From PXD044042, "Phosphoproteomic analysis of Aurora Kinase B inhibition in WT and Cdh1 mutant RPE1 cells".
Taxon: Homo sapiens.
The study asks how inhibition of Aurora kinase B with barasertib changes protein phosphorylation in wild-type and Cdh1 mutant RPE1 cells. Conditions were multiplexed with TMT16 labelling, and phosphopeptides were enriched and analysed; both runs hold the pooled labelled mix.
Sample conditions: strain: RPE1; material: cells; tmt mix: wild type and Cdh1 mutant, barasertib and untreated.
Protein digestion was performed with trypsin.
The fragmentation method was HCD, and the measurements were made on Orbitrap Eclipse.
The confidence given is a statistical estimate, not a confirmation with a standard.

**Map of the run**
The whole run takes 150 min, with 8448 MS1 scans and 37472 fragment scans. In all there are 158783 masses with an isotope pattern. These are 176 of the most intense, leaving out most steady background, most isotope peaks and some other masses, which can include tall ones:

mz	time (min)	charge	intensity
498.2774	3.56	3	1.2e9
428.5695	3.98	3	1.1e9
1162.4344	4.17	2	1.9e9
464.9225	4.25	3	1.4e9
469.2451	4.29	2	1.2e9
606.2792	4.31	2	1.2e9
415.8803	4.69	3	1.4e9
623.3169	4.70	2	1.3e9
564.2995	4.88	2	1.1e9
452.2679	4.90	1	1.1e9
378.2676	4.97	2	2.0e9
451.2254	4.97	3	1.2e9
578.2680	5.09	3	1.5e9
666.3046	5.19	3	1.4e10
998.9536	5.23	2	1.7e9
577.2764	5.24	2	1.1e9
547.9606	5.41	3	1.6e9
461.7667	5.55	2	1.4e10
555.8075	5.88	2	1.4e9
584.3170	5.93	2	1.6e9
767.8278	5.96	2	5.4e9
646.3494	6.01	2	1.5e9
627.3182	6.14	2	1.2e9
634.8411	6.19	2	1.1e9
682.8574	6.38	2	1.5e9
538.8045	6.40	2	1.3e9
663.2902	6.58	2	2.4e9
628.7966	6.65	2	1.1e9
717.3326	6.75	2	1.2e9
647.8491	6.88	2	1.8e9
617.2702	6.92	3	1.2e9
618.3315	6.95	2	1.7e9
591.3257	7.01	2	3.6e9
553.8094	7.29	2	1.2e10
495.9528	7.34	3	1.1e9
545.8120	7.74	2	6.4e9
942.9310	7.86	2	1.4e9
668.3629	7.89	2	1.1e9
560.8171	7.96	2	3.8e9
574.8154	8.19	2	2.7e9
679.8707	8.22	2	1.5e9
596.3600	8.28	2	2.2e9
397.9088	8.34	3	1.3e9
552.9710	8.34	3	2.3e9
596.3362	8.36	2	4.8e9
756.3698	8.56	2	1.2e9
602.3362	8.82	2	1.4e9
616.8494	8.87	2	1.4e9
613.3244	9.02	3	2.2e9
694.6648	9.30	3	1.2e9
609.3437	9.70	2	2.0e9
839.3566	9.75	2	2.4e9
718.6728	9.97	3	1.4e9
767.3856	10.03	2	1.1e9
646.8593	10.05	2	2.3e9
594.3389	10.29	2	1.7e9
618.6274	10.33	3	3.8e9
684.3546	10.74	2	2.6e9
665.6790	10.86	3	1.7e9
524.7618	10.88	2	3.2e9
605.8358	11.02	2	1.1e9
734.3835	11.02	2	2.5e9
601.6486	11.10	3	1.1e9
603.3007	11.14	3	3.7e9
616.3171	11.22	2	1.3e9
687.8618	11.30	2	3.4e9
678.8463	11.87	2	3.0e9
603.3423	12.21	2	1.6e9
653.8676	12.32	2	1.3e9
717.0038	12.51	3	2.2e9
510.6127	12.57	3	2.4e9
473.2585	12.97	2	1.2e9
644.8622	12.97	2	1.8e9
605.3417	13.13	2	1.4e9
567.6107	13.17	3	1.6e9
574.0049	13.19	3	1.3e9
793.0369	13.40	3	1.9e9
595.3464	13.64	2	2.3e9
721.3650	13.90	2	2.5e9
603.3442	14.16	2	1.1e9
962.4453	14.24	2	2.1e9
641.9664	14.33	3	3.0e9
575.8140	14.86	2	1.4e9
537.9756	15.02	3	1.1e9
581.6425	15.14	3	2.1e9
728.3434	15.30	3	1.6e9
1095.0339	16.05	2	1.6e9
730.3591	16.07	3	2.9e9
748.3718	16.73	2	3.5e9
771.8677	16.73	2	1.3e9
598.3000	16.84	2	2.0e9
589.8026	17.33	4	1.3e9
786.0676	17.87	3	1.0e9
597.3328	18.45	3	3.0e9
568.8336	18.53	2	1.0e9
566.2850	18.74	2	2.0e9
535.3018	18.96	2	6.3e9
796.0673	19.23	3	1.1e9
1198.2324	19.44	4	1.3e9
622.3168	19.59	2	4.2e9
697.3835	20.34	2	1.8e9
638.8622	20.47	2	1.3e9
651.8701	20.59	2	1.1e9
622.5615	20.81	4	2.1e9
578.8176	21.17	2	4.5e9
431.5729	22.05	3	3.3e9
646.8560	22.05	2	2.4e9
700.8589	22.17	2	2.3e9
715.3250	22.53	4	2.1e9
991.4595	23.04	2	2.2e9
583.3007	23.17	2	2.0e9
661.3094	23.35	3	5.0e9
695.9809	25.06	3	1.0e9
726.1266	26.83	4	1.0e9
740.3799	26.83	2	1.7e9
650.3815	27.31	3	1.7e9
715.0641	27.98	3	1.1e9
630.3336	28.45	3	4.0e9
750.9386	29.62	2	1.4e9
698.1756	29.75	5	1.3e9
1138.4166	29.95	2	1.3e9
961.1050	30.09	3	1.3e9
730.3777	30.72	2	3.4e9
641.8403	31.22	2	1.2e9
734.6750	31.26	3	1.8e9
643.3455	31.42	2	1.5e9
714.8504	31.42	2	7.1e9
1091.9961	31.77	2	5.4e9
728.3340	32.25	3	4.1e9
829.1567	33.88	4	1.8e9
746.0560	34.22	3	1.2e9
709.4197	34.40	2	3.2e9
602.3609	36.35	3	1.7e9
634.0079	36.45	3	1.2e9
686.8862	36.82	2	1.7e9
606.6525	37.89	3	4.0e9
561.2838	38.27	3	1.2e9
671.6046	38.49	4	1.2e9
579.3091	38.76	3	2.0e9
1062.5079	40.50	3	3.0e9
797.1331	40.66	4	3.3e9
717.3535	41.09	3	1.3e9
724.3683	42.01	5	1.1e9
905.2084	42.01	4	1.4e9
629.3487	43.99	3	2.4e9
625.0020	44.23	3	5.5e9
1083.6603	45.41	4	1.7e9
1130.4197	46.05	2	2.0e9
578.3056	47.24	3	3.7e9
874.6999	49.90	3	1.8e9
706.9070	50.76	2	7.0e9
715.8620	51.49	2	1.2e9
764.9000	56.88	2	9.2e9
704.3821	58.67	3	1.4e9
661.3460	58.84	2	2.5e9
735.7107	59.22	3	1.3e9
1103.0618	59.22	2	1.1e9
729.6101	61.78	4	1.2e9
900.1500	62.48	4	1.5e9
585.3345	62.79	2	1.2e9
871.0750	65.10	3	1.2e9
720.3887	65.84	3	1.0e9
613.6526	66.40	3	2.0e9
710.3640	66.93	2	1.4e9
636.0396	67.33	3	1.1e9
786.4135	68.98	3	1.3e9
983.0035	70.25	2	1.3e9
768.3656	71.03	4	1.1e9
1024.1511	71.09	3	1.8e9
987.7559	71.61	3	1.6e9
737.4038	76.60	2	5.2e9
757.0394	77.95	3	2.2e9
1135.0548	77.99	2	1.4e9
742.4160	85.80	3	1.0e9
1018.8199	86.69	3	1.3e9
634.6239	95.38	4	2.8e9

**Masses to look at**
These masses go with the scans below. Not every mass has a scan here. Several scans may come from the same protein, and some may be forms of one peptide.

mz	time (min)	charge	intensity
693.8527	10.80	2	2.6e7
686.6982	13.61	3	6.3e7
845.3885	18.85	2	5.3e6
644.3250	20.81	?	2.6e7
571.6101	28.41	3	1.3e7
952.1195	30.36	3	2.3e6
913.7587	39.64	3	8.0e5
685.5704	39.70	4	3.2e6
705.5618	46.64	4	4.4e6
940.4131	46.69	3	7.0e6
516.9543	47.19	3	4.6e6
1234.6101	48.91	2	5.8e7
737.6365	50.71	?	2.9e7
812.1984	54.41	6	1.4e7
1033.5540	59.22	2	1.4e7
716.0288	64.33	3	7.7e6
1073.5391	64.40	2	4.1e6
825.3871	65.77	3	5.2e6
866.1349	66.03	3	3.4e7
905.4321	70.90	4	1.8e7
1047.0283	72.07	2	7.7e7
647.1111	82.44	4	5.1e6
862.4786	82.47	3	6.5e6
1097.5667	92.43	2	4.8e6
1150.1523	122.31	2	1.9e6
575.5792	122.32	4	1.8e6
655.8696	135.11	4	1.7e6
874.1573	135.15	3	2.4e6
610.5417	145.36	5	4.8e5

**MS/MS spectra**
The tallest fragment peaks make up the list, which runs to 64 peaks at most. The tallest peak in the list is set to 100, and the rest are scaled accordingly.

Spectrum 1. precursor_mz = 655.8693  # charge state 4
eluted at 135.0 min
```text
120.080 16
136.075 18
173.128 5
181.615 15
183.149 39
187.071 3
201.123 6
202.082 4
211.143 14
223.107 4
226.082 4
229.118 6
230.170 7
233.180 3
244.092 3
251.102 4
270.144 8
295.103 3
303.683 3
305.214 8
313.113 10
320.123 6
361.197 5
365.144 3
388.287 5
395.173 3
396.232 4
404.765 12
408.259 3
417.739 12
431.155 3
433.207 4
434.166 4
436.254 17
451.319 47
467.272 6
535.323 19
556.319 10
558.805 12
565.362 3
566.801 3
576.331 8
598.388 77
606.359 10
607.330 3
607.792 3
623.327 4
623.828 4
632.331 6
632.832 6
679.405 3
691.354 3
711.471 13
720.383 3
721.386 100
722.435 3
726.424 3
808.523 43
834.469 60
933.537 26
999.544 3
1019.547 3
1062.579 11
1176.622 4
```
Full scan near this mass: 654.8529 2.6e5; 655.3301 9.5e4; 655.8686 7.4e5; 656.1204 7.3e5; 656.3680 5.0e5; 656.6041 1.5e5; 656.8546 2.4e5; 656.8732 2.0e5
Fragment ions: 451.319 is y1 | 598.388 is y2 | 711.471 is y3 | 808.523 is y4 | 404.765 is y4^2+ | 679.405 is y9^2+ | 436.254 is b1 | 535.323 is b2 | 606.359 is b3 | 721.386 is b4 | 834.469 is b5 | 933.537 is b6 | 1062.579 is b7 | 1176.622 is b8 | 999.544 is y15-17^2+ | 408.259 is a1 | 173.128 is int. SI-28 | 183.149 is int. PI-28 | 187.071 is int. AD | 201.123 is int. SI | 202.082 is int. NS | 211.143 is int. PI | 223.107 is int. SY-28 | 226.082 is int. EN-18 | 229.118 is int. DL | 244.092 is int. EN | 251.102 is int. SY | 365.144 is int. NSY | 120.080 is Imm-F | 136.075 is Imm-Y | 305.214 is cleaved tag
Best match: [TMTpro]-MVADLVENSYSISVPIFK[TMTpro]
Confidence: confident, 99%
Source protein: Vigilin (HDLBP, Q00341)

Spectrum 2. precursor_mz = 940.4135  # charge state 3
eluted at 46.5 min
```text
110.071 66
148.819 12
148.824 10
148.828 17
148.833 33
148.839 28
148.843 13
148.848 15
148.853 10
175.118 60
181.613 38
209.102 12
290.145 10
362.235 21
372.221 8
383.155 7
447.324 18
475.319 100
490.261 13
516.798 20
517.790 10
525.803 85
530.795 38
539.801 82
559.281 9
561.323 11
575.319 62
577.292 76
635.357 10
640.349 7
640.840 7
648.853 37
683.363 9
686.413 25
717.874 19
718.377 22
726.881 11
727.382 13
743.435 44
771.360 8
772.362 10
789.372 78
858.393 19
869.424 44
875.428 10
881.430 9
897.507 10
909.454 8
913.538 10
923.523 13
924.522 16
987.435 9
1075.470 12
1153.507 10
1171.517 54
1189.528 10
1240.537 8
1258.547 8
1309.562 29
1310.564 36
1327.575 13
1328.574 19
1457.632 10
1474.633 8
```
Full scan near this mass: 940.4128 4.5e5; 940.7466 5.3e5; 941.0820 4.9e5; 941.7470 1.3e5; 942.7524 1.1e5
Fragment ions: 175.118 is y1 | 290.145 is y2 | 490.261 is y4 | 577.292 is y5 | 789.372 is y7 | 362.235 is b1 | 475.319 is b2 | 686.413 is b4 | 743.435 is b5 | 539.801 is b8^2+ | 575.319 is b9^2+ | 648.853 is b10^2+ | 559.281 is y5-18 | 771.360 is y7-18 | 858.393 is y8-98 | 987.435 is y9-98 | 1171.517 is y11-98 | 1258.547 is y12-98 | 923.523 is b7-18 | 530.795 is b8-18^2+ | 683.363 is b11-98^2+ | 726.881 is b12-98^2+ | 447.324 is a2 | 209.102 is int. HA | 110.071 is Imm-H | 727.382 is b12-98^2+ isotope
Best match: [TMTpro]-GLPNGPTHAFS[Phospho]SPSES[Phospho]PDSTVDR
Confidence: leaning, 65%
Other candidates: [TMTpro]-GLPNGPTHAFSS[Phospho]PSES[Phospho]PDSTVDR, doubtful, 30%
Too few site-determining ions to place the modification firmly.
Source protein: Ankyrin repeat domain-containing protein 50 (ANKRD50, Q9ULJ7)

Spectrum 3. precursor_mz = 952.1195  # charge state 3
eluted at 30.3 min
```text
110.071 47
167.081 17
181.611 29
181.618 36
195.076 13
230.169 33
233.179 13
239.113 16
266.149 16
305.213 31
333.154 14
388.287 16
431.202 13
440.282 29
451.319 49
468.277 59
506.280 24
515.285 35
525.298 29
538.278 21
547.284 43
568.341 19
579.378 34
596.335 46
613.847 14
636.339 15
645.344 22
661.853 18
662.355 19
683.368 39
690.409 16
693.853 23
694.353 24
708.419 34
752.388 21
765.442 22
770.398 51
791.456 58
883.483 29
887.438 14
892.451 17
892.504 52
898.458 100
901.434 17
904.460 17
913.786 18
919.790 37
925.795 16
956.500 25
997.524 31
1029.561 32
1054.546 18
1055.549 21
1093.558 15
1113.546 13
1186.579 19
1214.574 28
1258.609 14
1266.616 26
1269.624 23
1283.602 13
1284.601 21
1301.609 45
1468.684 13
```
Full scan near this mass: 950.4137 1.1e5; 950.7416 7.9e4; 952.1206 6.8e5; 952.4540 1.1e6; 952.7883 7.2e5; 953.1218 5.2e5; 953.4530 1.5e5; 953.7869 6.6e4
Fragment ions: 451.319 is y1 | 579.378 is y2 | 708.419 is y3 | 956.500 is y5 | 1093.558 is y6 | 547.284 is y6^2+ | 645.344 is y8^2+ | 468.277 is b1 | 525.298 is b2 | 596.335 is b3 | 683.368 is b4 | 770.398 is b5 | 883.483 is b6 | 997.524 is b7 | 1054.546 is b8 | 1214.574 is b9 | 1301.609 is b10 | 690.409 is y3-18 | 791.456 is y4-64 | 892.504 is y5-64 | 1029.561 is y6-64 | 515.285 is y6-64^2+ | 538.278 is y6-18^2+ | 636.339 is y8-18^2+ | 752.388 is b5-18 | 1283.602 is b10-18 | 440.282 is a1 | 568.341 is a3 | 1186.579 is a9 | 239.113 is int. HT | 110.071 is Imm-H | 305.213 is cleaved tag | 1055.549 is b8 isotope
Best match: [TMTpro]-YGASSLNGC[Carbamidomethyl]SPS[Phospho]PVHTM[Oxidation]EQK[TMTpro]
Confidence: fairly confident, 90%
Other candidates: [TMTpro]-YGASSLNGC[Carbamidomethyl]S[Phospho]PSPVHTM[Oxidation]EQK[TMTpro], doubtful, 10%
Too few site-determining ions to place the modification firmly.
Source protein: Ankyrin repeat domain-containing protein 50 (ANKRD50, Q9ULJ7)

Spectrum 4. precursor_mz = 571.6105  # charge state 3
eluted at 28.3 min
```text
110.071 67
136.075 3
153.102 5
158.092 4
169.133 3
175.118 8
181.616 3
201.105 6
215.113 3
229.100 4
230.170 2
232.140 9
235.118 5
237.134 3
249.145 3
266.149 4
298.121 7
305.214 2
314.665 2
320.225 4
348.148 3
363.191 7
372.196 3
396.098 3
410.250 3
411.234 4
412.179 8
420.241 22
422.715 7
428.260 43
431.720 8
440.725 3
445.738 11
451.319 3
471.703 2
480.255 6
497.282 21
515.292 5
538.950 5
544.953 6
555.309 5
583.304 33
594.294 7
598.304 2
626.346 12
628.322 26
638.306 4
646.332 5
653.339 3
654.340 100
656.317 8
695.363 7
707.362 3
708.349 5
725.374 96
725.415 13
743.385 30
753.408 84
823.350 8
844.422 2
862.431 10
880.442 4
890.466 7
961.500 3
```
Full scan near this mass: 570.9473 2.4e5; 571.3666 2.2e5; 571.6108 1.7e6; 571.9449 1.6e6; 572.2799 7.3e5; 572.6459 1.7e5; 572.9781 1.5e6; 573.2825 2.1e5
Fragment ions: 175.118 is y1 | 232.140 is y2 | 428.260 is y4 | 823.350 is y7 | 412.179 is y7^2+ | 420.241 is b1 | 583.304 is b2 | 654.340 is b3 | 753.408 is b4 | 890.466 is b5 | 445.738 is b5^2+ | 158.092 is y1-17 | 215.113 is y2-17 | 410.250 is y4-18 | 411.234 is y4-17 | 497.282 is y5-98 | 249.145 is y5-98^2+ | 628.322 is y6-98 | 314.665 is y6-98^2+ | 725.374 is y7-98 | 363.191 is y7-98^2+ | 862.431 is y8-98 | 431.720 is y8-98^2+ | 471.703 is y8-18^2+ | 961.500 is y9-98 | 598.304 is y11-98^2+ | 594.294 is b8-98^2+ | 555.309 is a2 | 626.346 is a3 | 725.415 is a4 | 538.950 is prec-98^3+ | 201.105 is int. PM-28 | 229.100 is int. PM | 235.118 is int. HP | 237.134 is int. VH | 396.098 is int. PMS[Phospho] | 110.071 is Imm-H | 136.075 is Imm-Y | 305.214 is cleaved tag
Best match: [TMTpro]-DYAVHPMS[Phospho]PVGR
Confidence: confident, 99%
Source protein: Pleckstrin homology domain-containing family A member 5 (PLEKHA5, Q9HAU0)

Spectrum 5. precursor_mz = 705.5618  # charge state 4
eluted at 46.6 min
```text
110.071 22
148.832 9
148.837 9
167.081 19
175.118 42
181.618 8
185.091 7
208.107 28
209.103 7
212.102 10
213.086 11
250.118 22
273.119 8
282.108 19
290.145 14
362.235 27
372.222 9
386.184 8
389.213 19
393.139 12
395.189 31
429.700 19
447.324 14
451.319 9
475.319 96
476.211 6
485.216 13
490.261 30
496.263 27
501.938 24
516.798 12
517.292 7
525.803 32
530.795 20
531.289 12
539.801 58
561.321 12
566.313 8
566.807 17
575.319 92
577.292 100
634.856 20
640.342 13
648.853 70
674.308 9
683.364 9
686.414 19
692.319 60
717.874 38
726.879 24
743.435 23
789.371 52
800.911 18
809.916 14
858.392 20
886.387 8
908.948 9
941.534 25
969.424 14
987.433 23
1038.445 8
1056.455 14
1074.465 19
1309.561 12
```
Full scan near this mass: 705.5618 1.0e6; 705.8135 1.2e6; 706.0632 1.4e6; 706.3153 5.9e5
Fragment ions: 175.118 is y1 | 290.145 is y2 | 389.213 is y3 | 490.261 is y4 | 577.292 is y5 | 692.319 is y6 | 789.371 is y7 | 395.189 is y7^2+ | 362.235 is b1 | 475.319 is b2 | 686.414 is b4 | 743.435 is b5 | 941.534 is b7 | 539.801 is b8^2+ | 575.319 is b9^2+ | 648.853 is b10^2+ | 273.119 is y2-17 | 674.308 is y6-18 | 386.184 is y7-18^2+ | 858.392 is y8-98 | 429.700 is y8-98^2+ | 987.433 is y9-98 | 1074.465 is y10-98 | 530.795 is b8-18^2+ | 531.289 is b8-17^2+ | 566.313 is b9-18^2+ | 566.807 is b9-17^2+ | 640.342 is b10-17^2+ | 683.364 is b11-98^2+ | 726.879 is b12-98^2+ | 447.324 is a2 | 167.081 is int. SP-18 | 185.091 is int. SP | 209.103 is int. HA | 212.102 is int. PN | 213.086 is int. PD | 110.071 is Imm-H
Best match: [TMTpro]-GLPNGPTHAFS[Phospho]SPSES[Phospho]PDSTVDR
Confidence: tentative, 55%
Other candidates: [TMTpro]-GLPNGPTHAFSS[Phospho]PSES[Phospho]PDSTVDR, tentative, 40%
Too few site-determining ions to place the modification firmly.
Source protein: Ankyrin repeat domain-containing protein 50 (ANKRD50, Q9ULJ7)

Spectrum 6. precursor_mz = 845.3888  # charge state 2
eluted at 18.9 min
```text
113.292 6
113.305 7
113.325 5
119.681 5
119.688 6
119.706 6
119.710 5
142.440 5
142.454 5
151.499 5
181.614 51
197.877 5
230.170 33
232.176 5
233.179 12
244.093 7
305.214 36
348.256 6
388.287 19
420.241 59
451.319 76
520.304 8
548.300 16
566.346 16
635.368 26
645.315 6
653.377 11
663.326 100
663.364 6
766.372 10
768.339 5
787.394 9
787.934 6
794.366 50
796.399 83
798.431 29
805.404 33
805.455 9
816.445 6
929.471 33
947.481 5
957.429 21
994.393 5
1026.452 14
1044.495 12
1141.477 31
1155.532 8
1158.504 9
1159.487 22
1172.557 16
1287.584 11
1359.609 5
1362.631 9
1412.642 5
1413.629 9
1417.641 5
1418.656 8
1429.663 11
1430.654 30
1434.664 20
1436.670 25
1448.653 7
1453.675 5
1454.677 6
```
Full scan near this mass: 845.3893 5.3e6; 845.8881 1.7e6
Fragment ions: 451.319 is y1 | 566.346 is y2 | 420.241 is b1 | 548.300 is b2 | 663.326 is b3 | 794.366 is b4 | 957.429 is b5 | 635.368 is y3-98 | 798.431 is y4-98 | 929.471 is y5-98 | 1044.495 is y6-98 | 1172.557 is y7-98 | 645.315 is b3-18 | 1026.452 is b6-98 | 1141.477 is b7-98 | 520.304 is a2 | 766.372 is a4 | 796.399 is prec-98^2+ | 244.093 is int. QD | 305.214 is cleaved tag
Best match: [TMTpro]-DQDMYS[Phospho]DK[TMTpro]
Confidence: confident, 99%
Source protein: Oxysterol-binding protein-related protein 8 (OSBPL8, Q9BZF1)

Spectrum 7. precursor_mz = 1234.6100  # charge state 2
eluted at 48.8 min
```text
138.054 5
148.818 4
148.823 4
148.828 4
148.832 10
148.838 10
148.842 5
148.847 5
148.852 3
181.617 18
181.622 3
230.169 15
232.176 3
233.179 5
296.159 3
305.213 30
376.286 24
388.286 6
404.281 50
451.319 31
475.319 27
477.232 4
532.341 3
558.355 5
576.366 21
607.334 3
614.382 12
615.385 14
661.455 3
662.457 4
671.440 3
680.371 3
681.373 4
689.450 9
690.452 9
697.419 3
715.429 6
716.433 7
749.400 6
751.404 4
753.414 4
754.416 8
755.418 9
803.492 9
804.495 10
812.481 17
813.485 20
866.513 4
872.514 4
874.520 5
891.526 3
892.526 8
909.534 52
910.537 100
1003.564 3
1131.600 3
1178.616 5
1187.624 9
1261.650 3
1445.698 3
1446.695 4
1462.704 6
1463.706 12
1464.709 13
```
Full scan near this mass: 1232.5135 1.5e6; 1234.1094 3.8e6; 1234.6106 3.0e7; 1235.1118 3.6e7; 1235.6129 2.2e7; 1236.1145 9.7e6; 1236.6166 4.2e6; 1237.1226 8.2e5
Fragment ions: 451.319 is y1 | 614.382 is y2 | 715.429 is y3 | 812.481 is y4 | 909.534 is y5 | 404.281 is b1 | 475.319 is b2 | 576.366 is b3 | 689.450 is b4 | 803.492 is b5 | 697.419 is y3-18 | 891.526 is y5-18 | 558.355 is b3-18 | 671.440 is b4-18 | 872.514 is b6-98 | 376.286 is a1 | 661.455 is a4 | 296.159 is int. PPT | 305.213 is cleaved tag
Best match: [TMTpro]-VATLNS[Phospho]EEESDPPTYK[TMTpro]
Confidence: tentative, 60%
Other candidates: [TMTpro]-VATLNSEEES[Phospho]DPPTYK[TMTpro], tentative, 40%
Too few site-determining ions to place the modification firmly.
Source protein: Vigilin (HDLBP, Q00341)

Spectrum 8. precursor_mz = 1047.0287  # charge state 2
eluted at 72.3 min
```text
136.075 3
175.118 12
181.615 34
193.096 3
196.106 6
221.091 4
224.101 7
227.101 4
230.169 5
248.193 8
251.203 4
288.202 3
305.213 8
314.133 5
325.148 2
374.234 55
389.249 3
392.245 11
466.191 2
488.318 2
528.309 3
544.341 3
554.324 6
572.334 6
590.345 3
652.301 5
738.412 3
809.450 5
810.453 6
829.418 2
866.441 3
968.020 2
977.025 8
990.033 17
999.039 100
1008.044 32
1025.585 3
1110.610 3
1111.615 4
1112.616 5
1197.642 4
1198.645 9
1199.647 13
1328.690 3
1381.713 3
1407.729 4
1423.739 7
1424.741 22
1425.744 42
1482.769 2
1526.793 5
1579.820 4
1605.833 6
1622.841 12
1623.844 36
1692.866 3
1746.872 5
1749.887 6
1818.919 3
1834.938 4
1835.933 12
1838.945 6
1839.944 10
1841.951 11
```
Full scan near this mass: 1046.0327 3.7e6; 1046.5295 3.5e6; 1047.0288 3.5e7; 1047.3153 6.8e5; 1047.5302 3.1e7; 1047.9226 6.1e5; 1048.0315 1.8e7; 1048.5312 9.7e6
Fragment ions: 175.118 is y1 | 288.202 is y2 | 389.249 is y3 | 488.318 is y4 | 738.412 is y6 | 809.450 is y7 | 1110.610 is y10 | 1197.642 is y11 | 1423.739 is y13 | 572.334 is b3-98 | 652.301 is b3-18 | 136.075 is Imm-Y | 305.213 is cleaved tag | 1111.615 is y10 isotope | 1112.616 is y10 2nd isotope
Best match: [TMTpro]-S[Phospho]PTPESSTIASYVTLR
Confidence: leaning, 70%
Other candidates: [TMTpro]-SPT[Phospho]PESSTIASYVTLR, doubtful, 15%
Too few site-determining ions to place the modification firmly.
Source protein: Pleckstrin homology domain-containing family A member 5 (PLEKHA5, Q9HAU0)

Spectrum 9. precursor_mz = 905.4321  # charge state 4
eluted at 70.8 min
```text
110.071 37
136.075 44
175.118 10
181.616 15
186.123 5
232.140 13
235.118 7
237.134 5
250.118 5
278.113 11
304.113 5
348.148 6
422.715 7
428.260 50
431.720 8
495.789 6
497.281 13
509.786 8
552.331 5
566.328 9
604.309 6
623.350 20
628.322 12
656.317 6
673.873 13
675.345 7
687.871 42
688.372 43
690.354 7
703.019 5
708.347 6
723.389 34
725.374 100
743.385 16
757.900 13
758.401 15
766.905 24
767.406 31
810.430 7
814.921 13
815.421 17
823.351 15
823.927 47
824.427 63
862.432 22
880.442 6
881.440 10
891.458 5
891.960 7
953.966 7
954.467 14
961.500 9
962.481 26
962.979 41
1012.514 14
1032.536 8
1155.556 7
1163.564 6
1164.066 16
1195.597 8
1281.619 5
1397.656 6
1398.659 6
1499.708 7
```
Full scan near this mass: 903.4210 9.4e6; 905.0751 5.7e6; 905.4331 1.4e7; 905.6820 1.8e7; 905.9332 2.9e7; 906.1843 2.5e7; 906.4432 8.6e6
Against scan 4, the neutral mass is about 1905.89 Da heavier. Recurring here: scan 4's y1, y2, y4 and y7.
Fragment ions: 175.118 is y1 | 232.140 is y2 | 428.260 is y4 | 823.351 is y7 | 509.786 is b6^2+ | 566.328 is b7^2+ | 623.350 is b8^2+ | 687.871 is b9^2+ | 723.389 is b10^2+ | 766.905 is b11^2+ | 823.927 is b12^2+ | 962.481 is b14^2+ | 1163.564 is b18^2+ | 497.281 is y5-98 | 628.322 is y6-98 | 725.374 is y7-98 | 862.432 is y8-98 | 431.720 is y8-98^2+ | 961.500 is y9-98 | 1032.536 is y10-98 | 1195.597 is y11-98 | 1397.656 is y13-98 | 757.900 is b11-18^2+ | 814.921 is b12-18^2+ | 815.421 is b12-17^2+ | 953.966 is b14-17^2+ | 235.118 is int. HP | 237.134 is int. VH | 250.118 is int. NY-28 | 278.113 is int. NY | 304.113 is int. TSD | 110.071 is Imm-H | 136.075 is Imm-Y | 688.372 is b9^2+ isotope | 758.401 is b11-18^2+ isotope | 767.406 is b11^2+ isotope | 824.427 is b12^2+ isotope | 954.467 is b14-17^2+ isotope | 962.979 is b14^2+ isotope | 1398.659 is y13-98 isotope
Best match: [TMTpro]-ERPISMINEASNYNVTSDYAVHPMS[Phospho]PVGR
Confidence: confident, 98%
Source protein: Pleckstrin homology domain-containing family A member 5 (PLEKHA5, Q9HAU0)

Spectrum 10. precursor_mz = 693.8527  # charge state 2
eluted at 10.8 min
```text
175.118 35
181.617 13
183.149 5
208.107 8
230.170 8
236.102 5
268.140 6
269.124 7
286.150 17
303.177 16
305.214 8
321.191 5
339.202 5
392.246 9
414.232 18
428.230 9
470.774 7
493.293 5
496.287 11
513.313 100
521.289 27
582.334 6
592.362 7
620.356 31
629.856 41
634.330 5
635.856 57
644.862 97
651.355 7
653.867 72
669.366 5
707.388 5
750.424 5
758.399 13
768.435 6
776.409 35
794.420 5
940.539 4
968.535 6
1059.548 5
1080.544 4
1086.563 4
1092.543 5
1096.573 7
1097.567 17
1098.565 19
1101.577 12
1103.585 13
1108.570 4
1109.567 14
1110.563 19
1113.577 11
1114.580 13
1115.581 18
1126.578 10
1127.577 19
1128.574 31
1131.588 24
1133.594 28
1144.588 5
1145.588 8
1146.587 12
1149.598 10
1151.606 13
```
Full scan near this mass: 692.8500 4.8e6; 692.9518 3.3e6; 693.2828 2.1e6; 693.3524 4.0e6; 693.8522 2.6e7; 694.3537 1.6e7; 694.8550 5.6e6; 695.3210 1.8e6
Fragment ions: 175.118 is y1 | 303.177 is y2 | 513.313 is y4 | 392.246 is b1 | 521.289 is b2 | 620.356 is b3 | 707.388 is b4 | 286.150 is y2-17 | 496.287 is y4-17 | 582.334 is y5-98 | 669.366 is y6-98 | 768.435 is y7-98 | 776.409 is b5-98 | 493.293 is a2 | 592.362 is a3 | 644.862 is prec-98^2+ | 339.202 is int. PIQ | 305.214 is cleaved tag
Best match: [TMTpro]-SEVSS[Phospho]PIQR
Confidence: confident, 99%
Source protein: Pleckstrin homology domain-containing family A member 5 (PLEKHA5, Q9HAU0)

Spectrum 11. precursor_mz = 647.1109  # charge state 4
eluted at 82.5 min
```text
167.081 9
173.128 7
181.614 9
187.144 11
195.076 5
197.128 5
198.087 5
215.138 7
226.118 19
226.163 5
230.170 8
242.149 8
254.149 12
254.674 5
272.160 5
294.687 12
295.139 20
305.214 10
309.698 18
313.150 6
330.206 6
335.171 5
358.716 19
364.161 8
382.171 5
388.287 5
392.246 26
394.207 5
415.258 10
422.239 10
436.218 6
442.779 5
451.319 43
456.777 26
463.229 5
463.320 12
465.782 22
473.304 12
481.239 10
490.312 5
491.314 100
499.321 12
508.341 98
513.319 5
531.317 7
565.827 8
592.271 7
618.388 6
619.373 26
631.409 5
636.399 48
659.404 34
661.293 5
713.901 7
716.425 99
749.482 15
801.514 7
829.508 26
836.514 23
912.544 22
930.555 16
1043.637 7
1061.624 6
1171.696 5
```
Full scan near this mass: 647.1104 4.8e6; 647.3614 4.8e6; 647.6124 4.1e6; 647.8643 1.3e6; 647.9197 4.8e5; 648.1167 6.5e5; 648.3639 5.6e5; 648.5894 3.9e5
Fragment ions: 451.319 is y1 | 226.163 is y1^2+ | 508.341 is y2 | 254.674 is y2^2+ | 636.399 is y3 | 749.482 is y4 | 836.514 is y5 | 1061.624 is y7 | 531.317 is y7^2+ | 392.246 is b1 | 491.314 is b2 | 659.404 is b4 | 716.425 is b5 | 829.508 is b6 | 930.555 is b7 | 1043.637 is b8 | 1171.696 is b9 | 618.388 is y3-18 | 619.373 is y3-17 | 565.827 is y8-98^2+ | 473.304 is b2-18 | 912.544 is b7-18 | 463.320 is a2 | 631.409 is a4 | 801.514 is a6 | 187.144 is int. LT-28 | 197.128 is int. VP | 215.138 is int. LT | 226.118 is int. PQ | 242.149 is int. LQ | 254.149 is int. GLT-18 | 272.160 is int. GLT | 295.139 is int. PQS-18 | 313.150 is int. PQS | 305.214 is cleaved tag
Best match: [TMTpro]-SVPAGLTLQSVS[Phospho]PQSLQGK[TMTpro]
Confidence: fairly confident, 95%
Other candidates: [TMTpro]-SVPAGLTLQS[Phospho]VSPQSLQGK[TMTpro], doubtful, 5%
Too few site-determining ions to place the modification firmly.
Source protein: Pleckstrin homology domain-containing family A member 5 (PLEKHA5, Q9HAU0)

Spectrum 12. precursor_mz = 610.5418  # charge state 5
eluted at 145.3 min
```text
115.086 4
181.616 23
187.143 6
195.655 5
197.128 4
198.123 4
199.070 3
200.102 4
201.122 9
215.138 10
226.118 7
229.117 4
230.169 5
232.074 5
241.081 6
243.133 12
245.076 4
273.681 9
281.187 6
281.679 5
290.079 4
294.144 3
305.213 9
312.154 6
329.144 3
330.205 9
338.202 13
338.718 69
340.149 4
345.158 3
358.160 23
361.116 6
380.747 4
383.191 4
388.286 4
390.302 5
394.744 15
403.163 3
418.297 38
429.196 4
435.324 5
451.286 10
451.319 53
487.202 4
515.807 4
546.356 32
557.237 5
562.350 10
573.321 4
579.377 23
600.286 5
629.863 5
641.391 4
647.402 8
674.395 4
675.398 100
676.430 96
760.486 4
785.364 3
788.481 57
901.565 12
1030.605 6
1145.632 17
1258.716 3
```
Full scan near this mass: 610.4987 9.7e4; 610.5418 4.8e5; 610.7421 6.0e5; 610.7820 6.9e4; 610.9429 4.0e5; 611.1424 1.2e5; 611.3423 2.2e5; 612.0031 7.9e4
Fragment ions: 451.319 is y1 | 579.377 is y2 | 676.430 is y3 | 338.718 is y3^2+ | 418.297 is b1 | 546.356 is b2 | 675.398 is b3 | 788.481 is b4 | 901.565 is b5 | 1030.605 is b6 | 1145.632 is b7 | 1258.716 is b8 | 562.350 is y2-17 | 281.679 is y2-17^2+ | 330.205 is y3-17^2+ | 390.302 is a1 | 647.402 is a3 | 760.486 is a4 | 187.143 is int. TL-28 | 197.128 is int. TL-18 | 198.123 is int. PQ-28 | 200.102 is int. AQ | 201.122 is int. VT | 215.138 is int. TL | 226.118 is int. PQ | 229.117 is int. DL | 232.074 is int. C[Carbamidomethyl]A | 243.133 is int. EI | 245.076 is int. ED | 290.079 is int. EC[Carbamidomethyl] | 329.144 is int. EAQ | 340.149 is int. IED-18 | 345.158 is int. C[Carbamidomethyl]AI | 358.160 is int. IED | 361.116 is int. EC[Carbamidomethyl]A | 403.163 is int. LEC[Carbamidomethyl] | 429.196 is int. DLEA | 487.202 is int. EDLE | 305.213 is cleaved tag
Best match: [TMTpro]-IQEIIEDLEAQVTLEC[Carbamidomethyl]AIPQK[TMTpro]
Confidence: confident, 99%
Source protein: Vigilin (HDLBP, Q00341)

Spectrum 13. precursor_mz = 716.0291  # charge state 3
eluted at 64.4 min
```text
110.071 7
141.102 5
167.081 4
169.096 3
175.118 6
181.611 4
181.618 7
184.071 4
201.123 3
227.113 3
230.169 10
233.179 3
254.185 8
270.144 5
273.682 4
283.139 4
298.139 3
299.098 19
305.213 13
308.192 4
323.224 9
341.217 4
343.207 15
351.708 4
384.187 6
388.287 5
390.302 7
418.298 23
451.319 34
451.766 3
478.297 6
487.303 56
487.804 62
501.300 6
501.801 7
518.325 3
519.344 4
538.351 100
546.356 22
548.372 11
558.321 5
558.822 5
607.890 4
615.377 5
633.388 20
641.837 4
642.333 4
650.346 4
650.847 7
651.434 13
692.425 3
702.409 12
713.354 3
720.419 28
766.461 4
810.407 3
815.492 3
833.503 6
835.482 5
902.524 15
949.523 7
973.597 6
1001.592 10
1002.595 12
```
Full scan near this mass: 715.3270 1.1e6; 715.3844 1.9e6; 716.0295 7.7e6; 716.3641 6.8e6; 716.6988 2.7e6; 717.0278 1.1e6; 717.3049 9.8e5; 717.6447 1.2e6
Fragment ions: 451.319 is y1 | 538.351 is y2 | 651.434 is y3 | 766.461 is y4 | 418.298 is b1 | 546.356 is b2 | 633.388 is b3 | 720.419 is b4 | 833.503 is b5 | 835.482 is y5-98 | 949.523 is y6-98 | 615.377 is b3-18 | 702.409 is b4-18 | 815.492 is b5-18 | 902.524 is b6-98 | 1001.592 is b7-98 | 390.302 is a1 | 692.425 is a4 | 201.123 is int. SL | 305.213 is cleaved tag | 1002.595 is b7-98 isotope
Best match: [TMTpro]-IQSSLS[Phospho]VNS[Phospho]DISK[TMTpro]
Confidence: confident, 98%
Source protein: MyoD family inhibitor domain-containing protein (MDFIC, Q9P1T7)

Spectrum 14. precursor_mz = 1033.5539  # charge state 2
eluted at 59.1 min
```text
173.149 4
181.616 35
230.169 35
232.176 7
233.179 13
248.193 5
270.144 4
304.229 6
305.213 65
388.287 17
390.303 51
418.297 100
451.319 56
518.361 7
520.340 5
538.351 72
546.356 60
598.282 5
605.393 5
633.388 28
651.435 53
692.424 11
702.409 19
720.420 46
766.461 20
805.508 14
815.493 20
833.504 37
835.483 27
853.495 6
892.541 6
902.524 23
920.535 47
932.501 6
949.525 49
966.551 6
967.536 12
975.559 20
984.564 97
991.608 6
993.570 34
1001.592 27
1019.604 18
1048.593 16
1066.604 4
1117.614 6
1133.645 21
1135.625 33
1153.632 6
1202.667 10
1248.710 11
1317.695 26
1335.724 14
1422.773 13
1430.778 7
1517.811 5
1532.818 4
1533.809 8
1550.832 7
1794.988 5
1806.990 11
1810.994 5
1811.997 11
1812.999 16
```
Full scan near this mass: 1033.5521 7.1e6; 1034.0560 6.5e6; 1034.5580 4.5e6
Against scan 13, this peptide measures about 79.97 Da lighter. The peaks in common include that scan's b2, b3, b4, b5, y1, y2, y3 and y4.
Fragment ions: 451.319 is y1 | 538.351 is y2 | 651.435 is y3 | 766.461 is y4 | 418.297 is b1 | 546.356 is b2 | 633.388 is b3 | 720.420 is b4 | 833.504 is b5 | 920.535 is b6 | 1019.604 is b7 | 1133.645 is b8 | 520.340 is y2-18 | 835.483 is y5-98 | 949.525 is y6-98 | 1048.593 is y7-98 | 1135.625 is y8-98 | 1248.710 is y9-98 | 1422.773 is y11-98 | 1550.832 is y12-98 | 702.409 is b4-18 | 815.493 is b5-18 | 902.524 is b6-18 | 1001.592 is b7-18 | 1202.667 is b9-98 | 1317.695 is b10-98 | 1430.778 is b11-98 | 1517.811 is b12-98 | 390.303 is a1 | 518.361 is a2 | 605.393 is a3 | 692.424 is a4 | 805.508 is a5 | 892.541 is a6 | 991.608 is a7 | 984.564 is prec-98^2+ | 305.213 is cleaved tag
Best match: [TMTpro]-IQSSLSVNS[Phospho]DISK[TMTpro]
Confidence: confident, 99%
Source protein: MyoD family inhibitor domain-containing protein (MDFIC, Q9P1T7)

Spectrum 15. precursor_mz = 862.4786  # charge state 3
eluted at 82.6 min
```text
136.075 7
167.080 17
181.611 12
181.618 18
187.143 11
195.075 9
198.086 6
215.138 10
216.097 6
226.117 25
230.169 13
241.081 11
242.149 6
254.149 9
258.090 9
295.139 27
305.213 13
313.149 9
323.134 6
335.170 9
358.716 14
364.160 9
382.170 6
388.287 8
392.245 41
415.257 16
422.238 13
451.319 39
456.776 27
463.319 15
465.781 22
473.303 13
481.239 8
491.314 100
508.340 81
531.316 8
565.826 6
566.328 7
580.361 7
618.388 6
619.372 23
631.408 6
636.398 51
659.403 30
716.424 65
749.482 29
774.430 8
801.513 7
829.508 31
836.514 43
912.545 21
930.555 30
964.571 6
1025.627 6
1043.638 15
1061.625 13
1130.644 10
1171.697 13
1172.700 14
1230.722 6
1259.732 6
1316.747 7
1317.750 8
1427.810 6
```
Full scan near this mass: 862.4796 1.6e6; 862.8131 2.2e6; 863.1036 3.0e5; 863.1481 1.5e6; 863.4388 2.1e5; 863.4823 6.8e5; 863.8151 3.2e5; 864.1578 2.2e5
Same neutral mass as scan 11, at another charge and at about the same time. Recurring here: scan 11's b9, y1, y2, y3, y4, y5, y7 and y7^2+.
Fragment ions: 451.319 is y1 | 508.340 is y2 | 636.398 is y3 | 749.482 is y4 | 836.514 is y5 | 964.571 is y6 | 1061.625 is y7 | 531.316 is y7^2+ | 392.245 is b1 | 491.314 is b2 | 659.403 is b4 | 716.424 is b5 | 829.508 is b6 | 930.555 is b7 | 1043.638 is b8 | 1171.697 is b9 | 618.388 is y3-18 | 619.372 is y3-17 | 1130.644 is y8-98 | 565.826 is y8-98^2+ | 1316.747 is y10-98 | 473.303 is b2-18 | 912.545 is b7-18 | 1025.627 is b8-18 | 463.319 is a2 | 631.408 is a4 | 801.513 is a6 | 187.143 is int. LT-28 | 198.086 is int. QS-18 | 215.138 is int. LT | 216.097 is int. QS | 226.117 is int. PQ | 242.149 is int. LQ | 295.139 is int. PQS-18 | 313.149 is int. PQS | 305.213 is cleaved tag | 566.328 is y8-98^2+ isotope | 1172.700 is b9 isotope | 1317.750 is y10-98 isotope
Best match: [TMTpro]-SVPAGLTLQSVS[Phospho]PQSLQGK[TMTpro]
Confidence: confident, 98%
Source protein: Pleckstrin homology domain-containing family A member 5 (PLEKHA5, Q9HAU0)

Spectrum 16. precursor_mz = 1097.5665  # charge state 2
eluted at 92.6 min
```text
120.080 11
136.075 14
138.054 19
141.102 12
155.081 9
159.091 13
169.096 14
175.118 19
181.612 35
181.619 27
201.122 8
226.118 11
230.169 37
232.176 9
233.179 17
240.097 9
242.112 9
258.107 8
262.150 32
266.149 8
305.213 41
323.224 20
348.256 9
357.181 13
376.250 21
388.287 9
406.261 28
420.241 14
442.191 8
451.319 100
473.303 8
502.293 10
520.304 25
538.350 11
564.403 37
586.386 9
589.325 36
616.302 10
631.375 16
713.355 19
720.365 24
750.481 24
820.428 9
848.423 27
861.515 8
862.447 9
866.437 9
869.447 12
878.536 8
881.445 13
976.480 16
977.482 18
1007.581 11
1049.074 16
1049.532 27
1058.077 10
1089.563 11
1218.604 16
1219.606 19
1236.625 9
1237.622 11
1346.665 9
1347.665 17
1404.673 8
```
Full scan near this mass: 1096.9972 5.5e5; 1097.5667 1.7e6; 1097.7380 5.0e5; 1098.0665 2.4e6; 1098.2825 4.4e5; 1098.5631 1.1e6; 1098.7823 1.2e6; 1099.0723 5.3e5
Fragment ions: 451.319 is y1 | 564.403 is y2 | 750.481 is y3 | 878.536 is y4 | 1007.581 is y5 | 406.261 is b1 | 520.304 is b2 | 861.515 is y4-17 | 502.293 is b2-18 | 589.325 is b3-98 | 720.365 is b4-98 | 848.423 is b5-98 | 976.480 is b6-98 | 1089.563 is b7-98 | 1218.604 is b8-98 | 1346.665 is b9-98 | 159.091 is Imm-W | 305.213 is cleaved tag | 977.482 is b6-98 isotope | 1219.606 is b8-98 isotope
Best match: [TMTpro]-TNS[Phospho]MQQLEQWIK[TMTpro]
Confidence: confident, 99%
Source protein: Pleckstrin homology domain-containing family A member 5 (PLEKHA5, Q9HAU0)

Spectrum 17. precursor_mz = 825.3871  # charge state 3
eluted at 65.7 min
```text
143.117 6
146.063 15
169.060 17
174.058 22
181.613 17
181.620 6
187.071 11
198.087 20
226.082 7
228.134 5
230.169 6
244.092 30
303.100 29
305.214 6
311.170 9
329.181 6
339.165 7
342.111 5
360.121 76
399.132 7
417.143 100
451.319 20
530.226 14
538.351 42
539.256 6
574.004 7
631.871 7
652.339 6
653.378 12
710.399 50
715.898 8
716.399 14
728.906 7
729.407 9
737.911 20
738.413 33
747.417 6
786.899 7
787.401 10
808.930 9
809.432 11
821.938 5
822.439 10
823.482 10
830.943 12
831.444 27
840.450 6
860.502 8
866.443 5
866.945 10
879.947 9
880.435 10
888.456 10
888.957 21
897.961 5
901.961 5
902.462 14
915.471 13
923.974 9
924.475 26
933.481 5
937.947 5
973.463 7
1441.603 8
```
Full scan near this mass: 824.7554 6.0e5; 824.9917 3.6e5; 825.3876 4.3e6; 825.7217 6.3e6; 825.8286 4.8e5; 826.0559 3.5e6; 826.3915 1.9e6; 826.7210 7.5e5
Fragment ions: 451.319 is y1 | 538.351 is y2 | 653.378 is y3 | 710.399 is y4 | 823.482 is y5 | 786.899 is y11^2+ | 174.058 is b1 | 303.100 is b2 | 360.121 is b3 | 417.143 is b4 | 530.226 is b5 | 631.871 is y9-98^2+ | 737.911 is y11-98^2+ | 830.943 is y13-98^2+ | 888.456 is y14-98^2+ | 923.974 is y15-98^2+ | 342.111 is b3-18 | 399.132 is b4-18 | 146.063 is a1 | 169.060 is int. EG-18 | 187.071 is int. EG | 226.082 is int. EGG-18 | 228.134 is int. GGL | 244.092 is int. EGG | 305.214 is cleaved tag | 738.413 is y11-98^2+ isotope | 787.401 is y11^2+ isotope
Best match: [Acetyl]-MEGGLADGEPDRTS[Phospho]LLGDSK[TMTpro]
Confidence: tentative, 60%
Other candidates: [Acetyl]-MEGGLADGEPDRT[Phospho]SLLGDSK[TMTpro], doubtful, 35%
Too few site-determining ions to place the modification firmly.
Source protein: Oxysterol-binding protein-related protein 8 (OSBPL8, Q9BZF1)

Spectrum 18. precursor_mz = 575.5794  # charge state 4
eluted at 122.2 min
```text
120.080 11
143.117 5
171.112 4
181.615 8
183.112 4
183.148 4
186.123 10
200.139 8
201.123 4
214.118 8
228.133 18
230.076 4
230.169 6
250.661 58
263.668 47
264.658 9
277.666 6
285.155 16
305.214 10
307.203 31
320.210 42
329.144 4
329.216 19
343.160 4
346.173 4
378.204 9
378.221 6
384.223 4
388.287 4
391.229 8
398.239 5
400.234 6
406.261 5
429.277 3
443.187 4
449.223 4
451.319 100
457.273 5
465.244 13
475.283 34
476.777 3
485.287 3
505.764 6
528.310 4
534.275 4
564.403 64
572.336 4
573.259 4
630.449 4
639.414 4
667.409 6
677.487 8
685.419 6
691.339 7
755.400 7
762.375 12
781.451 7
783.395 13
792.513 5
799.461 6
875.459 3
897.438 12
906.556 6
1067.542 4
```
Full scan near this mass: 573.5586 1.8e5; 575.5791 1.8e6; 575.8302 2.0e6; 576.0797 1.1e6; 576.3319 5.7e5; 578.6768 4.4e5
Fragment ions: 451.319 is y1 | 564.403 is y2 | 677.487 is y3 | 792.513 is y4 | 906.556 is y5 | 406.261 is b1 | 573.259 is b2 | 783.395 is b4 | 897.438 is b5 | 1067.542 is b7 | 475.283 is b2-98 | 572.336 is b3-98 | 685.419 is b4-98 | 799.461 is b5-98 | 755.400 is a4 | 285.155 is int. NLG | 329.144 is int. VND | 343.160 is int. NDL | 384.223 is int. GLNV | 398.239 is int. INLG | 443.187 is int. NVND | 305.214 is cleaved tag
Best match: [TMTpro]-TS[Phospho]PINLGLNVNDLLK[TMTpro]
Confidence: confident, 99%
Source protein: Protein Tob1 (TOB1, P50616)

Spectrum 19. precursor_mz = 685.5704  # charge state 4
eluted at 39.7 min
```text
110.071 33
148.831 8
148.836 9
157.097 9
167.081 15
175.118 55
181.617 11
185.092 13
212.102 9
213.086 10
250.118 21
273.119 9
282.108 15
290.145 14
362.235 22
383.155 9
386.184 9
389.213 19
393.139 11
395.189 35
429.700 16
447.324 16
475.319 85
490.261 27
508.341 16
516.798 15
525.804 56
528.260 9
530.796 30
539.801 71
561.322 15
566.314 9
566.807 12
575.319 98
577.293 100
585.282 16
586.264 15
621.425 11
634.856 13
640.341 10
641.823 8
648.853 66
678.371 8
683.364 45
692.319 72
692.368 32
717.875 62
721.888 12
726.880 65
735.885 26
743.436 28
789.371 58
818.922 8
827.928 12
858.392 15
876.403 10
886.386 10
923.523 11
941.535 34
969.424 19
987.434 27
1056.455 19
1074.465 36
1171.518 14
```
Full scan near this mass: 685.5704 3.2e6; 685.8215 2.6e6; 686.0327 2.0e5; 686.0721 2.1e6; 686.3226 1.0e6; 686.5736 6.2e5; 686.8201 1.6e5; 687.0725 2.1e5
Fragment ions: 175.118 is y1 | 290.145 is y2 | 389.213 is y3 | 490.261 is y4 | 577.293 is y5 | 692.319 is y6 | 789.371 is y7 | 395.189 is y7^2+ | 362.235 is b1 | 475.319 is b2 | 743.436 is b5 | 941.535 is b7 | 539.801 is b8^2+ | 575.319 is b9^2+ | 648.853 is b10^2+ | 692.368 is b11^2+ | 735.885 is b12^2+ | 827.928 is b14^2+ | 273.119 is y2-17 | 386.184 is y7-18^2+ | 858.392 is y8-98 | 429.700 is y8-98^2+ | 987.434 is y9-98 | 1074.465 is y10-98 | 1171.518 is y11-98 | 586.264 is y11-98^2+ | 923.523 is b7-18 | 530.796 is b8-18^2+ | 566.314 is b9-18^2+ | 566.807 is b9-17^2+ | 640.341 is b10-17^2+ | 683.364 is b11-18^2+ | 726.880 is b12-18^2+ | 818.922 is b14-18^2+ | 447.324 is a2 | 157.097 is int. SP-28 | 167.081 is int. SP-18 | 185.092 is int. SP | 212.102 is int. PN | 213.086 is int. PD | 110.071 is Imm-H
Best match: [TMTpro]-GLPNGPTHAFSSPSES[Phospho]PDSTVDR
Confidence: confident, 98%
Source protein: Ankyrin repeat domain-containing protein 50 (ANKRD50, Q9ULJ7)

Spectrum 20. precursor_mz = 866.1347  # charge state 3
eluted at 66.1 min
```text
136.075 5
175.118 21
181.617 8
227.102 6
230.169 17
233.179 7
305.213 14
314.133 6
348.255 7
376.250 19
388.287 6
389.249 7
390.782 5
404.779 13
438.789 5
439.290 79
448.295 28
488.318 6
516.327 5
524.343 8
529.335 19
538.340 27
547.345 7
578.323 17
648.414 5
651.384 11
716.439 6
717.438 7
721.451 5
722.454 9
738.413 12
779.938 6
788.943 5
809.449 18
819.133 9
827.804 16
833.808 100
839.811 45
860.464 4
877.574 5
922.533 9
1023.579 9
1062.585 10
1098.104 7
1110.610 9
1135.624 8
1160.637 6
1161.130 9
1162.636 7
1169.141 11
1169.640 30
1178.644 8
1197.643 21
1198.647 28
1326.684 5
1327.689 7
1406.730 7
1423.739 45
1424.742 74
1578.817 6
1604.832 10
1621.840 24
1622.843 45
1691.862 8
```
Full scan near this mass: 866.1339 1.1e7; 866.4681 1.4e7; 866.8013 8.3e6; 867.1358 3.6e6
Fragment ions: 175.118 is y1 | 389.249 is y3 | 488.318 is y4 | 651.384 is y5 | 738.413 is y6 | 809.449 is y7 | 922.533 is y8 | 1023.579 is y9 | 1110.610 is y10 | 1197.643 is y11 | 1326.684 is y12 | 1423.739 is y13 | 1621.840 is y15 | 376.250 is b1 | 404.779 is b2^2+ | 877.574 is b3-98 | 439.290 is b3-98^2+ | 538.340 is b5-98^2+ | 578.323 is b5-18^2+ | 788.943 is b10-98^2+ | 348.255 is a1 | 314.133 is int. PES | 136.075 is Imm-Y | 305.213 is cleaved tag | 1198.647 is y11 isotope | 1327.689 is y12 isotope | 1424.742 is y13 isotope | 1622.843 is y15 isotope
Best match: [TMTpro]-AK[TMTpro]S[Phospho]PTPESSTIASYVTLR
Confidence: confident, 98%
Source protein: Pleckstrin homology domain-containing family A member 5 (PLEKHA5, Q9HAU0)

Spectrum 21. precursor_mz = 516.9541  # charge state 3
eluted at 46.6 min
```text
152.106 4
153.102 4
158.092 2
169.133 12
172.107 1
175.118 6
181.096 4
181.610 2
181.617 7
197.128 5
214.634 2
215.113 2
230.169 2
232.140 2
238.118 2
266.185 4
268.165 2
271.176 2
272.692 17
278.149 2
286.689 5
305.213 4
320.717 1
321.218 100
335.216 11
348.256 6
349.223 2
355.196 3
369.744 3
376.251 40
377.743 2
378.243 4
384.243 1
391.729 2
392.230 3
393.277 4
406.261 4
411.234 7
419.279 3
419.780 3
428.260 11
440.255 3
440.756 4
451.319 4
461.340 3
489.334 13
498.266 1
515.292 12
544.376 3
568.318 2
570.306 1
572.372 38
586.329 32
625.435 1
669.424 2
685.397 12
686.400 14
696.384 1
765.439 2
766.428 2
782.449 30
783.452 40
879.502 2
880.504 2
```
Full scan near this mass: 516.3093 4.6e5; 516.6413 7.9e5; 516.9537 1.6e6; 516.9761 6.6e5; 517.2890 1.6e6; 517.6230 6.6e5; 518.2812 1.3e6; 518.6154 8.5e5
Fragment ions: 175.118 is y1 | 232.140 is y2 | 428.260 is y4 | 214.634 is y4^2+ | 515.292 is y5 | 586.329 is y6 | 685.397 is y7 | 782.449 is y8 | 391.729 is y8^2+ | 879.502 is y9 | 440.255 is y9^2+ | 376.251 is b1 | 489.334 is b2 | 158.092 is y1-17 | 215.113 is y2-17 | 411.234 is y4-17 | 498.266 is y5-17 | 568.318 is y6-18 | 572.372 is b3-98 | 669.424 is b4-98 | 348.256 is a1 | 461.340 is a2 | 169.133 is int. PV-28 | 197.128 is int. PV | 268.165 is int. PVA | 355.196 is int. PVAS | 305.213 is cleaved tag
Best match: [TMTpro]-AIT[Phospho]PPVASPVGR
Confidence: confident, 99%
Source protein: Trafficking protein particle complex subunit 14 (TRAPPC14, Q8WVR3)

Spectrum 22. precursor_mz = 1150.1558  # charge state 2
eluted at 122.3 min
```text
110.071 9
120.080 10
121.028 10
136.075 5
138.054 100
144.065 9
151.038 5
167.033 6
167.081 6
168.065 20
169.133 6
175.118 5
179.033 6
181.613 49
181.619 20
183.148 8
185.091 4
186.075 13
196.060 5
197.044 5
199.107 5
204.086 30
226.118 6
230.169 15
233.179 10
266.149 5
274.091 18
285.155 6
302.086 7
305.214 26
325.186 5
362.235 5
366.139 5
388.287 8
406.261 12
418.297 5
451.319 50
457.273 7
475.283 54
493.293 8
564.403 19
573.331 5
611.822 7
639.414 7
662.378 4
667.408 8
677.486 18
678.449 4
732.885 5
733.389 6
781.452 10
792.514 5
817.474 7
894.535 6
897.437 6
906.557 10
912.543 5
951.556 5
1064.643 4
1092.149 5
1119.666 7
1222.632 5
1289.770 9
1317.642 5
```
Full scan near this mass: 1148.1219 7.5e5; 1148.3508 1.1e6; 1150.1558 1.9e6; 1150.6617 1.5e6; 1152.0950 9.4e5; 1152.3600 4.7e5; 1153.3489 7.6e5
Same neutral mass as scan 18, in a different charge state and at about the same time. Shared peaks include scan 18's b1, b5, y1, y2, y3, y4 and y5.
Fragment ions: 451.319 is y1 | 564.403 is y2 | 677.486 is y3 | 792.514 is y4 | 906.557 is y5 | 1119.666 is y7 | 1289.770 is y9 | 406.261 is b1 | 897.437 is b5 | 475.283 is b2-98 | 912.543 is b6-98 | 285.155 is int. NLG | 325.186 is int. PIN | 305.214 is cleaved tag
Best match: [TMTpro]-TS[Phospho]PINLGLNVNDLLK[TMTpro]
Confidence: confident, 99%
Source protein: Protein Tob1 (TOB1, P50616)

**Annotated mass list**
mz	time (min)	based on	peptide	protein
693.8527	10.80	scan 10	[TMTpro]-SEVSS[Phospho]PIQR	PLEKHA5
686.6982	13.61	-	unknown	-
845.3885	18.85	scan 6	[TMTpro]-DQDMYS[Phospho]DK[TMTpro]	OSBPL8
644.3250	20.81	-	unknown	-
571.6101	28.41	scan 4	[TMTpro]-DYAVHPMS[Phospho]PVGR	PLEKHA5
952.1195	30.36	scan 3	[TMTpro]-YGASSLNGC[Carbamidomethyl]SPS[Phospho]PVHTM[Oxidation]EQK[TMTpro] (site uncertain)	ANKRD50
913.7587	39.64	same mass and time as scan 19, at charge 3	[TMTpro]-GLPNGPTHAFSSPSES[Phospho]PDSTVDR	ANKRD50
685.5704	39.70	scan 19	[TMTpro]-GLPNGPTHAFSSPSES[Phospho]PDSTVDR	ANKRD50
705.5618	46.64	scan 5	[TMTpro]-GLPNGPTHAFS[Phospho]SPSES[Phospho]PDSTVDR (site uncertain)	ANKRD50
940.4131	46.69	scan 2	[TMTpro]-GLPNGPTHAFS[Phospho]SPSES[Phospho]PDSTVDR (site uncertain)	ANKRD50
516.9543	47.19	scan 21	[TMTpro]-AIT[Phospho]PPVASPVGR	TRAPPC14
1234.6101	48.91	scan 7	[TMTpro]-VATLNS[Phospho]EEESDPPTYK[TMTpro] (site uncertain)	HDLBP
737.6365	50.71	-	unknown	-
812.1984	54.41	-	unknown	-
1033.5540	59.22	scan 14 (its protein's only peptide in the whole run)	[TMTpro]-IQSSLSVNS[Phospho]DISK[TMTpro]	MDFIC (rests on one peptide)
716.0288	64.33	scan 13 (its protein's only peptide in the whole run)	[TMTpro]-IQSSLS[Phospho]VNS[Phospho]DISK[TMTpro]	MDFIC (rests on one peptide)
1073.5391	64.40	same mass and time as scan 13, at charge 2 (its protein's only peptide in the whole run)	[TMTpro]-IQSSLS[Phospho]VNS[Phospho]DISK[TMTpro]	MDFIC (rests on one peptide)
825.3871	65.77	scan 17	[Acetyl]-MEGGLADGEPDRTS[Phospho]LLGDSK[TMTpro] (site uncertain)	OSBPL8
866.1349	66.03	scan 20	[TMTpro]-AK[TMTpro]S[Phospho]PTPESSTIASYVTLR	PLEKHA5
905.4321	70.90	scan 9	[TMTpro]-ERPISMINEASNYNVTSDYAVHPMS[Phospho]PVGR	PLEKHA5
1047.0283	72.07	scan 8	[TMTpro]-S[Phospho]PTPESSTIASYVTLR (site uncertain)	PLEKHA5
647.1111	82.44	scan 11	[TMTpro]-SVPAGLTLQSVS[Phospho]PQSLQGK[TMTpro] (site uncertain)	PLEKHA5
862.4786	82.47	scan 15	[TMTpro]-SVPAGLTLQSVS[Phospho]PQSLQGK[TMTpro]	PLEKHA5
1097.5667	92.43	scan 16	[TMTpro]-TNS[Phospho]MQQLEQWIK[TMTpro]	PLEKHA5
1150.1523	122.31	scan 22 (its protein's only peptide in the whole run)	[TMTpro]-TS[Phospho]PINLGLNVNDLLK[TMTpro]	TOB1 (rests on one peptide)
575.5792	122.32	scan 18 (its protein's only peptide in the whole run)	[TMTpro]-TS[Phospho]PINLGLNVNDLLK[TMTpro]	TOB1 (rests on one peptide)
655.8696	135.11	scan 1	[TMTpro]-MVADLVENSYSISVPIFK[TMTpro]	HDLBP
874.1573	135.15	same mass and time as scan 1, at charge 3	[TMTpro]-MVADLVENSYSISVPIFK[TMTpro]	HDLBP
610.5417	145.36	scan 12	[TMTpro]-IQEIIEDLEAQVTLEC[Carbamidomethyl]AIPQK[TMTpro]	HDLBP

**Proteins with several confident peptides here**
- Scans 1, 7 and 12: 3 peptides of Vigilin (HDLBP, Q00341). These scans cover residues 26-41, 573-590 and 863-883 of its 1268 residues.
- Scans 2, 3, 5 and 19: 2 peptides of Ankyrin repeat domain-containing protein 50 (ANKRD50, Q9ULJ7). These scans cover residues 1100-1119 and 1152-1174 of its 1429 residues.
- Scans 4, 8, 9, 10, 11, 15, 16 and 20: 7 peptides of Pleckstrin homology domain-containing family A member 5 (PLEKHA5, Q9HAU0). These scans cover residues 116-144, 408-419, 564-572, 596-614 and 853-870 of its 1116 residues.
- Scans 6 and 17: 2 peptides of Oxysterol-binding protein-related protein 8 (OSBPL8, Q9BZF1). These scans cover residues 1-20 and 323-330 of its 889 residues.